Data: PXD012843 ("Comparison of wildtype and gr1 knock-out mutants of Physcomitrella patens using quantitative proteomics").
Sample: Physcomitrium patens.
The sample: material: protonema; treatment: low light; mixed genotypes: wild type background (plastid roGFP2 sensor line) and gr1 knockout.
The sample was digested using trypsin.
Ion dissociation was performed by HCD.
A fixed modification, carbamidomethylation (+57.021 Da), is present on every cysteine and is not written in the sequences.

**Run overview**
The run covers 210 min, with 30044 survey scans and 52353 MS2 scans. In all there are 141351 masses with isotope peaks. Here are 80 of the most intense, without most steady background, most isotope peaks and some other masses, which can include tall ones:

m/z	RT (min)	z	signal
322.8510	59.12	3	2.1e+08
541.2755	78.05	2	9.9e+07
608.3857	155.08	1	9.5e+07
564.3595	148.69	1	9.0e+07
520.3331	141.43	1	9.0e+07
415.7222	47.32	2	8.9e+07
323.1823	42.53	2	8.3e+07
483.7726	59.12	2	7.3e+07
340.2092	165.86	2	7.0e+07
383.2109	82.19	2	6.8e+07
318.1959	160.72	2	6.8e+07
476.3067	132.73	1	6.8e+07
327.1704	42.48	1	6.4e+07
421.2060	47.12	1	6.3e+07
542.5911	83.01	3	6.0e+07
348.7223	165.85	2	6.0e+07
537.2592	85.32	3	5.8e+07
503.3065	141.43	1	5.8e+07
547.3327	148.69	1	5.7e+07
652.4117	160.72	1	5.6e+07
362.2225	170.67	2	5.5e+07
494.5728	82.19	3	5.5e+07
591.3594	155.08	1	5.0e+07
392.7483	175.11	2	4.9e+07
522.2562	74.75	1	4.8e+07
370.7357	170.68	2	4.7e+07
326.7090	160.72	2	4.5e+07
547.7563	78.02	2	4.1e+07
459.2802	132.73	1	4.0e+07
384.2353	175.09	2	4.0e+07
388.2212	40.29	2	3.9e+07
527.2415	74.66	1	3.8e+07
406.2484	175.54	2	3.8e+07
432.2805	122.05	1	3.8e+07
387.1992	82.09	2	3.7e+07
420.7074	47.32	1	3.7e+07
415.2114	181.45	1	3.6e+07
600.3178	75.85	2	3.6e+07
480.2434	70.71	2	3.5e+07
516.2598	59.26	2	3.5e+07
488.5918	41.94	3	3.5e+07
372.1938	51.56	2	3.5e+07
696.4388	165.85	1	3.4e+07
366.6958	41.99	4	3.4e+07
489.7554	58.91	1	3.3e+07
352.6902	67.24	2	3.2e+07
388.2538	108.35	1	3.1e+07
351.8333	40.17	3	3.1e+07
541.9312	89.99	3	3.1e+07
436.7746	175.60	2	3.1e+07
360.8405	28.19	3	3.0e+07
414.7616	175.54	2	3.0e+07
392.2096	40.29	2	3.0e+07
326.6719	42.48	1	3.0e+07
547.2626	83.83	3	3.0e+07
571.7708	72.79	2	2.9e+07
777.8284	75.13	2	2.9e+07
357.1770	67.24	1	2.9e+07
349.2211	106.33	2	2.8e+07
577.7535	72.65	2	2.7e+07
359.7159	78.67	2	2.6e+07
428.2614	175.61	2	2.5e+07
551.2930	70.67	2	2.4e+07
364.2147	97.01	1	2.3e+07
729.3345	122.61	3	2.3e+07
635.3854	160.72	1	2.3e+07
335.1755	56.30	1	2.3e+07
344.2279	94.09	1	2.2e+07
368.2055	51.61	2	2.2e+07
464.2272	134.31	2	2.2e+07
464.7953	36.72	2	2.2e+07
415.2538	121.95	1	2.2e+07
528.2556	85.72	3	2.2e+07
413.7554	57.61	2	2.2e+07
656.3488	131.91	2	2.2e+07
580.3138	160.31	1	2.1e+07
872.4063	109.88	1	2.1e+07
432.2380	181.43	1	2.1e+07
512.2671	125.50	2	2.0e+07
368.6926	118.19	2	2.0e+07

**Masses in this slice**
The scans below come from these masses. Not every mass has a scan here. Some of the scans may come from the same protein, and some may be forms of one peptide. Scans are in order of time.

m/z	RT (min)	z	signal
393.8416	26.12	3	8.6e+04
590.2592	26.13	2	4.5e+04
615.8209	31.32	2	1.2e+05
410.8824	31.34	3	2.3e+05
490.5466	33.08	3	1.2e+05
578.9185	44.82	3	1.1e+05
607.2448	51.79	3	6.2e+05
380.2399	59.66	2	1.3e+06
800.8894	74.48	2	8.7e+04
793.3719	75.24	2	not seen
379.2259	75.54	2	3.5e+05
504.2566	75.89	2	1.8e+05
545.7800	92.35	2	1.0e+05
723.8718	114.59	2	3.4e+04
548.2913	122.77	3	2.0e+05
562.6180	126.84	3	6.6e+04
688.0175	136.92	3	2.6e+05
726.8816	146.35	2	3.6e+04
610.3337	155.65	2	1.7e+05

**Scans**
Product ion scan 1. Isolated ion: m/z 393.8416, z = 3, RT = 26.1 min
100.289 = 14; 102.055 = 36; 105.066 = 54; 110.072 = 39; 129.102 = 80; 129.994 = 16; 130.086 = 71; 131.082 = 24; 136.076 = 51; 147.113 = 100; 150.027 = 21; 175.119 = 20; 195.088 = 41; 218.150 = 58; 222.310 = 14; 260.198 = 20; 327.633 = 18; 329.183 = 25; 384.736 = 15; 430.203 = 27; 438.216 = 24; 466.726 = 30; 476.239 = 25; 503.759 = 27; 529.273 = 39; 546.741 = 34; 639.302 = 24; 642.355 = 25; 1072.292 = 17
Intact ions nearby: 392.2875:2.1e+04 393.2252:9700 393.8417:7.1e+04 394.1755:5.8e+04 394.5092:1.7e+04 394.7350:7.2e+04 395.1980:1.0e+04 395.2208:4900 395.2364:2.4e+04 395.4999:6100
Rank 1: SCGHVYEEAK (confidence 99%)
Protein: Rubredoxin-like domain-containing protein (LOC112292909, A0A2K1L1F8)
Fragment annotation:
102.055,imm E
110.072,imm H
129.102,y1-H2O+
130.086,y1-NH3+
136.076,imm Y
147.113,y1+
195.088,int(GH)
218.150,y2+
329.183,y3-H2O+
438.216,y7++
466.726,y8++
476.239,y4+
546.741,y9++
639.302,y5+

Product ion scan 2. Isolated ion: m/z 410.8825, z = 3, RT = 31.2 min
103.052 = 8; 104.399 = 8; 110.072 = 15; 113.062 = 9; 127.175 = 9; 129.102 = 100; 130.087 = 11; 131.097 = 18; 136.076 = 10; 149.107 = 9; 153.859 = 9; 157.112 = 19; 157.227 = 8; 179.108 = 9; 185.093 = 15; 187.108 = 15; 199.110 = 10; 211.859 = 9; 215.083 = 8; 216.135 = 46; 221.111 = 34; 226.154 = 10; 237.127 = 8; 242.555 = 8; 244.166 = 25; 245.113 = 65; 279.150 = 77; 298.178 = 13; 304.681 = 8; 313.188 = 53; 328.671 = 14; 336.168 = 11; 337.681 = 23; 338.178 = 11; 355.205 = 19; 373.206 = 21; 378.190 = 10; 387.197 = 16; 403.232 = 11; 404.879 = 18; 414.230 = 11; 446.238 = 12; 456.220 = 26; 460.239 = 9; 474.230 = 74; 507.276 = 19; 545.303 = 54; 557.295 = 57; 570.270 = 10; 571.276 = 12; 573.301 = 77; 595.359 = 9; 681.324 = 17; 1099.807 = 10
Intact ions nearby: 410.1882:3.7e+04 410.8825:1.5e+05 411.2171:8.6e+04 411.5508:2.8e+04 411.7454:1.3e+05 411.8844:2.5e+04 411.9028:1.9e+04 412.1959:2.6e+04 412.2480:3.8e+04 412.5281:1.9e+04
Rank 1: RTESVTPSKPE (confidence 99%)
Protein: Chloroplast Tha4-2 (LOC112286180, Q6RJN4)
Fragment annotation:
185.093,int(PS)
187.108,y3++
216.135,int(SK)
226.154,int(KP)
245.113,y2+
279.150,y5++
298.178,int(VTP)
313.188,int(PSK)
328.671,b6-H2O++
337.681,b6++
373.206,y3+
387.197,b3+
404.879,p-H2O+++
446.238,a4+
456.220,b4-H2O+
460.239,y4+
474.230,b4+
545.303,a5+
557.295,y5+
573.301,b5+

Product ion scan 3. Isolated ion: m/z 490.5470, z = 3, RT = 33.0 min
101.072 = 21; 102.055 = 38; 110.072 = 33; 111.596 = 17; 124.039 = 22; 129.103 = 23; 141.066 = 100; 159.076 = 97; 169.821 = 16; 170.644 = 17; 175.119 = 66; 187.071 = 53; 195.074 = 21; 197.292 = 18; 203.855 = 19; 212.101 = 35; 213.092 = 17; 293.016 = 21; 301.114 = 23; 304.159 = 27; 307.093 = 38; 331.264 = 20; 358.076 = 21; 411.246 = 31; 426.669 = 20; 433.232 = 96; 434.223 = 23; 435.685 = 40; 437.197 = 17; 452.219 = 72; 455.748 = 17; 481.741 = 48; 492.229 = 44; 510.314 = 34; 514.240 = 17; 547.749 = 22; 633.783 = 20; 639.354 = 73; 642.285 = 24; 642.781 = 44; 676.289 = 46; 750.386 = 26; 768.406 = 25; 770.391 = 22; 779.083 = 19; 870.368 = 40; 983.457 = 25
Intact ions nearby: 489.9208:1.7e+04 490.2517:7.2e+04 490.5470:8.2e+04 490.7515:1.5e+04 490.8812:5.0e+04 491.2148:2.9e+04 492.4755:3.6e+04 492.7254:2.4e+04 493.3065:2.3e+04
Rank 1: GEDGQLGHGDAEER (confidence 90%)
Protein: RCC1-like domain-containing protein (LOC112280215, A0A2K1KUM5)
Fragment annotation:
101.072,imm Q
102.055,imm E
110.072,imm H
159.076,a2+
175.119,y1+
187.071,b2+
301.114,int(DGQ)
304.159,y2+
435.685,y8++
492.229,y9++
547.749,y10-NH3++
642.285,y12++
676.289,y6+
870.368,y8+
983.457,y9+

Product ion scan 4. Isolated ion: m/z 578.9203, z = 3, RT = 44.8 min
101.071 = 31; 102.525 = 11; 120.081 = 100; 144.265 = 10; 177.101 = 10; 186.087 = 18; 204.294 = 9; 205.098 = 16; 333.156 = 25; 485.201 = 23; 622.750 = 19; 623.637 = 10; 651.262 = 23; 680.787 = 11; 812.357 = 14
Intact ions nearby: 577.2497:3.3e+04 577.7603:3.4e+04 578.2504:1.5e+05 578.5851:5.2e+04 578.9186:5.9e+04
Rank 1: FGQVGCGNTDDHNSPK as its M+2 isotope (confidence 90%)
Protein: RCC1-like domain-containing protein (LOC112280215, A0A2K1KUM5)
Fragment annotation:
101.071,imm Q
120.081,imm F
177.101,a2+
186.087,int(GQ)
205.098,b2+
333.156,b3+
622.750,y11++
651.262,y12++
812.357,y7+

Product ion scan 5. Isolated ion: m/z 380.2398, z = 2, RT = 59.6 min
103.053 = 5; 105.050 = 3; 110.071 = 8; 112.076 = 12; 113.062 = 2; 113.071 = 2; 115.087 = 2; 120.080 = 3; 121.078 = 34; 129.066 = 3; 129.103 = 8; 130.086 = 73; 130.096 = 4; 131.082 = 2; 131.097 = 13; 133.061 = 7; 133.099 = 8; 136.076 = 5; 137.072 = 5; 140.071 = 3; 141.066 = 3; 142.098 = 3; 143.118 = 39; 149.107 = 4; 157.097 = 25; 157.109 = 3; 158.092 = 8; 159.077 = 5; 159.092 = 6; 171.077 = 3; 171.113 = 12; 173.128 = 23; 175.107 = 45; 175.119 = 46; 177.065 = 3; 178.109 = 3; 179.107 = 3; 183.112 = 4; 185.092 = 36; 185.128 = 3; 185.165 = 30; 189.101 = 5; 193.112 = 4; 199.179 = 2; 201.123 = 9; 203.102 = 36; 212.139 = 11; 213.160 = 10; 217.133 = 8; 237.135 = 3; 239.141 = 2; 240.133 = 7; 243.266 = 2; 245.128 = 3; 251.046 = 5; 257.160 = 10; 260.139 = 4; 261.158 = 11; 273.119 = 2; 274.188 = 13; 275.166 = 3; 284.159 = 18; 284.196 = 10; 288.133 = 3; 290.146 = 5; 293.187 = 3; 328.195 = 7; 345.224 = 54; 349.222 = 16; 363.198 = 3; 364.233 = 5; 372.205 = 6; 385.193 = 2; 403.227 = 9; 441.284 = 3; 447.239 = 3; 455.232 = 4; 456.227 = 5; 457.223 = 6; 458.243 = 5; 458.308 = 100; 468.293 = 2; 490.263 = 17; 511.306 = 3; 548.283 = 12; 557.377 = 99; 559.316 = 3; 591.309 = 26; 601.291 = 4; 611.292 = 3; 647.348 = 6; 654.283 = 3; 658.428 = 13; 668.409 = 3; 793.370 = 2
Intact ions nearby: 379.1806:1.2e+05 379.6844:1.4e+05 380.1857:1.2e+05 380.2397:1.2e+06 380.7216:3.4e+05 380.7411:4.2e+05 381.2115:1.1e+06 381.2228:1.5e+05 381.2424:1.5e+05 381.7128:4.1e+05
Rank 1: TTVIAVR (confidence 99%)
Protein: Alpha-carbonic anhydrase domain-containing protein (LOC112284350, A0A7I4EI16)
Fragment annotation:
143.118,int(AV-CO)
157.109,y1-H2O+
158.092,y1-NH3+
171.113,int(AV)
173.128,int(TV-CO)
175.107,a2+
175.119,y1+
183.112,int(TV-H2O)
185.092,b2-H2O+
185.128,int(IA)
185.165,int(VI-CO)
201.123,int(TV)
203.102,b2+
213.160,int(VI)
257.160,y2-NH3+
274.188,y2+
284.159,b3-H2O+
284.196,int(VIA)
328.195,y3-NH3+
345.224,y3+
441.284,y4-NH3+
458.308,y4+
557.377,y5+
658.428,y6+

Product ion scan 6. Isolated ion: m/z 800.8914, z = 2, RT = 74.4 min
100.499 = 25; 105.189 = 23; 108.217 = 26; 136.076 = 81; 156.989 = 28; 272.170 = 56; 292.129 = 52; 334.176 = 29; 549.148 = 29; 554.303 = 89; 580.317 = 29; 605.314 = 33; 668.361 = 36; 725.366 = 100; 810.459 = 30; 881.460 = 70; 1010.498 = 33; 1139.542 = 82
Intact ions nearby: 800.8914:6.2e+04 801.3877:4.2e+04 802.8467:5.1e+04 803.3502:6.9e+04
Rank 1: VAYQEEGVGNPNAPR (confidence 99%)
Protein: MI domain-containing protein (LOC112294551, A0A2K1J4G9)
Fragment annotation:
136.076,imm Y
272.170,y2+
292.129,int(YQ)
334.176,b3+
554.303,y5+
725.366,y7+
881.460,y9+
1010.498,y10+
1139.542,y11+

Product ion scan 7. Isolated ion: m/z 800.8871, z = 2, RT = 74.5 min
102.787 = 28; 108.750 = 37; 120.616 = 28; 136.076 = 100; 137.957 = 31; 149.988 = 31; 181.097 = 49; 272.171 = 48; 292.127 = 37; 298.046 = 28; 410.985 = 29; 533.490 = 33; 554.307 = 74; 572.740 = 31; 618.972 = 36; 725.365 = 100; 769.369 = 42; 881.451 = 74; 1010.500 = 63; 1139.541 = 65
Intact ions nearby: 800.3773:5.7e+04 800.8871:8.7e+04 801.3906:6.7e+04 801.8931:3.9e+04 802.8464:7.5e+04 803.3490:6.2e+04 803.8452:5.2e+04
The same precursor as scan 6 and at about the same time. The peaks in common include that scan's y2+, y5+, y7+, y9+, y10+ and y11+.
Rank 1: VAYQEEGVGNPNAPR (confidence 90%)
Protein: MI domain-containing protein (LOC112294551, A0A2K1J4G9)
Fragment annotation:
136.076,imm Y
272.171,y2+
292.127,int(YQ)
554.307,y5+
725.365,y7+
881.451,y9+
1010.500,y10+
1139.541,y11+

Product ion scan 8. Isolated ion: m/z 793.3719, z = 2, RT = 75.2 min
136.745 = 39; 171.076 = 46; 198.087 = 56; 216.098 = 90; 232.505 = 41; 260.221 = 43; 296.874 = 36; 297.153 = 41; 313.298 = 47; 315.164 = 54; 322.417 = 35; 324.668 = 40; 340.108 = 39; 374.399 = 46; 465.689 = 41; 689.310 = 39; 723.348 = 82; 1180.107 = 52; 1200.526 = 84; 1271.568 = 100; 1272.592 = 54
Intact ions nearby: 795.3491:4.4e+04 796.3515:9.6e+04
Rank 1: NTVADYAQGTTDTTK (confidence 90%)
Protein: Uncharacterized protein (LOC112275912, A0A2K1IJ93)
Fragment annotation:
198.087,b2-H2O+
216.098,b2+
297.153,b3-H2O+
315.164,b3+
723.348,y7+
1200.526,y11+
1271.568,y12+

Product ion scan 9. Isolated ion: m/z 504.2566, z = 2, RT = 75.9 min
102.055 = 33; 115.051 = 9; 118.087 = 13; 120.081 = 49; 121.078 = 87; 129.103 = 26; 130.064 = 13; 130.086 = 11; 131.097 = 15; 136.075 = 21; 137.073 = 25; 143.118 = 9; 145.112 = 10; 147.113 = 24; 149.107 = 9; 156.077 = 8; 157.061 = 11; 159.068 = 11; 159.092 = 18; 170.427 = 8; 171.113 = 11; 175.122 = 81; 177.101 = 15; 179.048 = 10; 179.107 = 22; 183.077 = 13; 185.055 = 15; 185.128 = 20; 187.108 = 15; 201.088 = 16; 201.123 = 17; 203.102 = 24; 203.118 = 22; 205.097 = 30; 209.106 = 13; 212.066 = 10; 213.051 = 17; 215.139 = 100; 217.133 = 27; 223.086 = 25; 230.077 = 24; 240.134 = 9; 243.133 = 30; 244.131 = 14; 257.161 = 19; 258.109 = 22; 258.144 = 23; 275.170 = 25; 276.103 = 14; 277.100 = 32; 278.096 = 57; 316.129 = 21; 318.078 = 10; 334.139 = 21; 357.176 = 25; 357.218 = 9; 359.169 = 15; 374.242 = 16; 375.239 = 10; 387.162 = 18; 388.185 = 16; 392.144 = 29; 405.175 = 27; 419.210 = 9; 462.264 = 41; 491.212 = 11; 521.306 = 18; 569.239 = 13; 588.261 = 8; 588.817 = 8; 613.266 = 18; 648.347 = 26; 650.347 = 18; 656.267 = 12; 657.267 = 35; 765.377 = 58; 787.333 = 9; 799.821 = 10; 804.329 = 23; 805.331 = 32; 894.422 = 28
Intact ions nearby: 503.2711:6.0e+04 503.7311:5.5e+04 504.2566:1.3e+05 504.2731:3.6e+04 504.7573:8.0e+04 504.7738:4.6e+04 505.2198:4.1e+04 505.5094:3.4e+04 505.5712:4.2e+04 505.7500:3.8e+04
Rank 1: LEDEFVQK (confidence 99%)
Protein: a variant or close relative of MI domain-containing protein (LOC112294551, A0A2K1J4G9)
Fragment annotation:
102.055,imm E
120.081,imm F
129.103,y1-H2O+
130.086,y1-NH3+
147.113,y1+
215.139,a2+
243.133,b2+
257.161,y2-H2O+
258.144,y2-NH3+
275.170,y2+
357.218,y3-NH3+
374.242,y3+
392.144,int(DEF)
491.212,int(DEFV)
521.306,y4+
650.347,y5+
765.377,y6+
894.422,y7+

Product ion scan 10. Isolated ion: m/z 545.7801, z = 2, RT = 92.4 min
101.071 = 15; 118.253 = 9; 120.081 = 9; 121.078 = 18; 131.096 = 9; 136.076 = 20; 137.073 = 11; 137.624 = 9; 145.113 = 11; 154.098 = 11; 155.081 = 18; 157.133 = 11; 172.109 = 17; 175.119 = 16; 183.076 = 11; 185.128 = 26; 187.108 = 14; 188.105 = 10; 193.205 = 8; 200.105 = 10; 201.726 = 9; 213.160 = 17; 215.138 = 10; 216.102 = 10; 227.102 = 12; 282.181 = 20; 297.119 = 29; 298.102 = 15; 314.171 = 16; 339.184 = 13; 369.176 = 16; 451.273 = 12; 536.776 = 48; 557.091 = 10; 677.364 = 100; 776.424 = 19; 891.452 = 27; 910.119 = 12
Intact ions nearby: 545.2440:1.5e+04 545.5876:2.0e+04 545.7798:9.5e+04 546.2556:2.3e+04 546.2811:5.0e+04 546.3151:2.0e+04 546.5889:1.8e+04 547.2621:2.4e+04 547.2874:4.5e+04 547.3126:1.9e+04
Rank 1: QADVPEIYR (confidence 99%)
Protein: Sucrose-phosphate synthase (LOC112286574, A0A7I4FW93)
Fragment annotation:
101.071,a1+
136.076,imm Y
172.109,a2+
175.119,y1+
183.076,b2-NH3+
200.105,b2+
227.102,int(PE)
297.119,b3-H2O+
298.102,b3-NH3+
339.184,y5++
451.273,y3+
536.776,p-H2O++
677.364,y5+
776.424,y6+
891.452,y7+

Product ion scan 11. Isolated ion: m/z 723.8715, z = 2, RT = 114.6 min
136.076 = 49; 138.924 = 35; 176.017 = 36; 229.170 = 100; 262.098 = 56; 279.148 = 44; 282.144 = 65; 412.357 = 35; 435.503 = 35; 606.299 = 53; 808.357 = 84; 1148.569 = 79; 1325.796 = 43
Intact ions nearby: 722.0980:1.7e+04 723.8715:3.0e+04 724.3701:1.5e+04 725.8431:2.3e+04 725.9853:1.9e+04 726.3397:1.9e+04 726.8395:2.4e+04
Rank 1: QGIGLAVSDGPNYR (confidence 60%)
Protein: Glycosyl hydrolase family 32 N-terminal domain-containing protein (LOC112288937, A9SAS7), if the peptide is right
Fragment annotation:
136.076,imm Y
282.144,b3-NH3+
606.299,y5+
808.357,y7+
1148.569,y11+

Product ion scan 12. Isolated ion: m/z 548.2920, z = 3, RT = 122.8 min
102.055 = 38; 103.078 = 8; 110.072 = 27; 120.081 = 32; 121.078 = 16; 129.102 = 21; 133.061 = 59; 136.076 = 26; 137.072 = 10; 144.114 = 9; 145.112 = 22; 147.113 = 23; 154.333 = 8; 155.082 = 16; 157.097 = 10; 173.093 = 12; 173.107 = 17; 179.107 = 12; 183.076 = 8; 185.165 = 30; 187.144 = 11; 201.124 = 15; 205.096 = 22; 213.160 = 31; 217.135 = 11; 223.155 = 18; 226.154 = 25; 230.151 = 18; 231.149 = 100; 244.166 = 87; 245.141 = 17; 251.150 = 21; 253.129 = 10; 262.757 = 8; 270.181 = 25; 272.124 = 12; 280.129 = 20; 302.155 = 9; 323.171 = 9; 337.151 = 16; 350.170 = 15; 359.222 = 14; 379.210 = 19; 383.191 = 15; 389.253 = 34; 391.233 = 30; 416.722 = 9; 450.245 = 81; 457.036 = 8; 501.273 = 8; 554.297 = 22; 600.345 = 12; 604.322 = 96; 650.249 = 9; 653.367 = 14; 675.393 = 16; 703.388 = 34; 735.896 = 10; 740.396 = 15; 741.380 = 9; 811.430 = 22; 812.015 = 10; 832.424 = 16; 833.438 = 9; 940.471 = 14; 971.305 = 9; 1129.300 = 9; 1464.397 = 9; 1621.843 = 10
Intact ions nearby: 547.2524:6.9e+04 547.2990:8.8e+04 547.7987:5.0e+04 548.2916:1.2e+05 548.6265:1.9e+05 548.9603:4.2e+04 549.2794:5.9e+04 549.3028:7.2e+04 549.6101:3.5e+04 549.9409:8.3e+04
Rank 1: HIGAAPGVEASVYFPK (confidence 99%)
Protein: Translocon-associated protein subunit alpha (LOC112277333, A0A2K1ID97)
Fragment annotation:
102.055,imm E
110.072,imm H
120.081,imm F
129.102,y1-H2O+
136.076,imm Y
147.113,y1+
155.082,int(PG)
157.097,int(GV)
223.155,a2+
226.154,y2-H2O+
244.166,y2+
251.150,b2+
350.170,int(SVY)
379.210,b4+
383.191,int(PGVE)
391.233,y3+
416.722,b9++
450.245,b5+
554.297,y4+
604.322,b7+
653.367,y5+
675.393,a8+
703.388,b8+
740.396,y6+
811.430,y7+
832.424,b9+
940.471,y8+

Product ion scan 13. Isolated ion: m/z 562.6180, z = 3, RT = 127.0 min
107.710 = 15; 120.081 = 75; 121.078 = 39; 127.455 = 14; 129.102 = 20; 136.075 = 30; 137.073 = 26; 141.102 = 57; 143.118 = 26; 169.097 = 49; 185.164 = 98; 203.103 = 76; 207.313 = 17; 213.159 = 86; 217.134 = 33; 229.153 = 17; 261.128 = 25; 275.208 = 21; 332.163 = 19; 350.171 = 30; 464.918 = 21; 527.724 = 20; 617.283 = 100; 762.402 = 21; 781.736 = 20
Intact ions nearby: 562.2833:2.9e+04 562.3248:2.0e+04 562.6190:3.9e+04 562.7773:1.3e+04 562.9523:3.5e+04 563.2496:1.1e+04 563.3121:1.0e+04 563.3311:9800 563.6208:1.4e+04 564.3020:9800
Rank 1: VLAPAPGDSDWWDKK as its M+1 isotope (confidence 85%)
Protein: Glycosyl hydrolase family 32 N-terminal domain-containing protein (LOC112288937, A9SAS7)
Fragment annotation:
129.102,y1-H2O+
185.164,a2+
213.159,b2+
275.208,y2+
617.283,y10++
762.402,y5+

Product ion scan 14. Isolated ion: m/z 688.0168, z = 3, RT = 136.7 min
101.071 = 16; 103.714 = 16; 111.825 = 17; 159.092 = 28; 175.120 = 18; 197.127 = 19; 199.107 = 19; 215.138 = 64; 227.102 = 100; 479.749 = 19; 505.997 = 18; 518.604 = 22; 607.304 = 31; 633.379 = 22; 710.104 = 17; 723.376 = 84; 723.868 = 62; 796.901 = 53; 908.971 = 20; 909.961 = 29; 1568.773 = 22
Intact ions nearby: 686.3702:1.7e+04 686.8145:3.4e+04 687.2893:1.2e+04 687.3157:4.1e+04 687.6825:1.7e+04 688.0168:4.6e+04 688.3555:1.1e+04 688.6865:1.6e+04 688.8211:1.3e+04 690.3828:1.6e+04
Rank 1: ELPEFPSEQAGDKPITFR as its M+1 isotope (confidence 90%)
Protein: MI domain-containing protein (LOC112294551, A0A2K1J4G9)
Fragment annotation:
101.071,imm Q
175.120,y1+
215.138,a2+
633.379,y5+
723.376,y13++
909.961,y16++

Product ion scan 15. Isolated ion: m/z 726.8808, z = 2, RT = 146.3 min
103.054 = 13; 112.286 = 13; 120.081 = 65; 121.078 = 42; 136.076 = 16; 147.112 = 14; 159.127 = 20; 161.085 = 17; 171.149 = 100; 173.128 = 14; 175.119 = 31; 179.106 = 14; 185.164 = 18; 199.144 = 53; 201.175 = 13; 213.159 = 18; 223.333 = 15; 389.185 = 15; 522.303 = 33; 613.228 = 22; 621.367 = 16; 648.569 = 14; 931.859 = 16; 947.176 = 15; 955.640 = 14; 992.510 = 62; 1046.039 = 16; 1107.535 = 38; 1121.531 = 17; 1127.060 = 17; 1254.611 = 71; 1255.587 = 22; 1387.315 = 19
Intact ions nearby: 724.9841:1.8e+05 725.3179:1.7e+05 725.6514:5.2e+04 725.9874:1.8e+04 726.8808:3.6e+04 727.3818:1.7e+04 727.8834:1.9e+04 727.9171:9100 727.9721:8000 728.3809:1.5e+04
Rank 1: VVFDGGEQVSFLR (confidence 99%)
Protein: ER membrane protein complex subunit 7 beta-sandwich domain-containing protein (LOC112277243, A9T5F3)
Fragment annotation:
120.081,imm F
171.149,a2+
175.119,y1+
199.144,b2+
522.303,y4+
621.367,y5+
992.510,y9+
1107.535,y10+
1254.611,y11+

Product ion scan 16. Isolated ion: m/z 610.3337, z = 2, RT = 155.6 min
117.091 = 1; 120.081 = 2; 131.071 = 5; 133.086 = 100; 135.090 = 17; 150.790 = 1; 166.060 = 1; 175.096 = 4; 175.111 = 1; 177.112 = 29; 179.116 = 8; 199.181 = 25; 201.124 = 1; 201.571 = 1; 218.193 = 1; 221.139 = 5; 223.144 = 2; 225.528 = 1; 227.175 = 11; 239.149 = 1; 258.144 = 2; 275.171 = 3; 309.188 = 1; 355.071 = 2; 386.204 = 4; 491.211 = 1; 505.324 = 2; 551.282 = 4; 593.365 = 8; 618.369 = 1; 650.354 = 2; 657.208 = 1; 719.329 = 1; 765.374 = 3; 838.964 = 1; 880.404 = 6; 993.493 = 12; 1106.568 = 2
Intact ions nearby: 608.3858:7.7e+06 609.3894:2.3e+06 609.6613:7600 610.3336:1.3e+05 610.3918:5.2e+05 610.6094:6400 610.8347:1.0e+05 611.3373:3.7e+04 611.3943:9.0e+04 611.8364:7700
Rank 1: LLLDDVFEQK (confidence 99%)
Protein: Band 7 domain-containing protein (LOC112293933, A9TYQ6)
Fragment annotation:
120.081,imm F
199.181,a2+
227.175,b2+
258.144,y2-NH3+
275.171,y2+
386.204,y3-H2O+
491.211,int(DVFE)
551.282,y4+
650.354,y5+
765.374,y6+
880.404,y7+
993.493,y8+
1106.568,y9+

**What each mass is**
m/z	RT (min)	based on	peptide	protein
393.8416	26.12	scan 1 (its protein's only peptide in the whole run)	SCGHVYEEAK	Rubredoxin-like domain-containing protein (A0A2K1L1F8) (rests on one peptide)
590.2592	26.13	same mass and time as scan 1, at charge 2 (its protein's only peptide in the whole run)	SCGHVYEEAK	Rubredoxin-like domain-containing protein (A0A2K1L1F8) (rests on one peptide)
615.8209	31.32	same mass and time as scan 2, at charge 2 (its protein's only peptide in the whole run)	RTESVTPSKPE	Chloroplast Tha4-2 (Q6RJN4) (rests on one peptide)
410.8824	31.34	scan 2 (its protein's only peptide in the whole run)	RTESVTPSKPE	Chloroplast Tha4-2 (Q6RJN4) (rests on one peptide)
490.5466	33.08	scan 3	GEDGQLGHGDAEER	RCC1-like domain-containing protein (A0A2K1KUM5)
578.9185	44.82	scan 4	FGQVGCGNTDDHNSPK as its M+2 isotope	RCC1-like domain-containing protein (A0A2K1KUM5)
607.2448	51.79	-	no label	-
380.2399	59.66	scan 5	TTVIAVR	Alpha-carbonic anhydrase domain-containing protein (A0A7I4EI16)
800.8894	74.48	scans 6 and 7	VAYQEEGVGNPNAPR	MI domain-containing protein (A0A2K1J4G9)
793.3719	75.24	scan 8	NTVADYAQGTTDTTK	Uncharacterized protein (A0A2K1IJ93)
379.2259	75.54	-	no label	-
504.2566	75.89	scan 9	LEDEFVQK	a variant or close relative of MI domain-containing protein (A0A2K1J4G9)
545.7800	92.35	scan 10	QADVPEIYR	Sucrose-phosphate synthase (A0A7I4FW93)
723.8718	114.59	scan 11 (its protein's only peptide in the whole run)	QGIGLAVSDGPNYR (uncertain)	Glycosyl hydrolase family 32 N-terminal domain-containing protein (A9SAS7), if the peptide is right (rests on one peptide)
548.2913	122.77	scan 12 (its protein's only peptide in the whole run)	HIGAAPGVEASVYFPK	Translocon-associated protein subunit alpha (A0A2K1ID97) (rests on one peptide)
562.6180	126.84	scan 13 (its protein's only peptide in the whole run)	VLAPAPGDSDWWDKK as its M+1 isotope	Glycosyl hydrolase family 32 N-terminal domain-containing protein (A9SAS7) (rests on one peptide)
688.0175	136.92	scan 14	ELPEFPSEQAGDKPITFR as its M+1 isotope	MI domain-containing protein (A0A2K1J4G9)
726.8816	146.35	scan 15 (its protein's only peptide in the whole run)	VVFDGGEQVSFLR	ER membrane protein complex subunit 7 beta-sandwich domain-containing protein (A9T5F3) (rests on one peptide)
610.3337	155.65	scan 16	LLLDDVFEQK	Band 7 domain-containing protein (A9TYQ6)

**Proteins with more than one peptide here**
- Scans 3 and 4: 2 peptides of RCC1-like domain-containing protein (LOC112280215, A0A2K1KUM5). These scans cover residues 41-54 and 304-319 of its 459 residues.
- Scans 6, 7, 9 and 14: 3 peptides of MI domain-containing protein (LOC112294551, A0A2K1J4G9) or of its close relatives.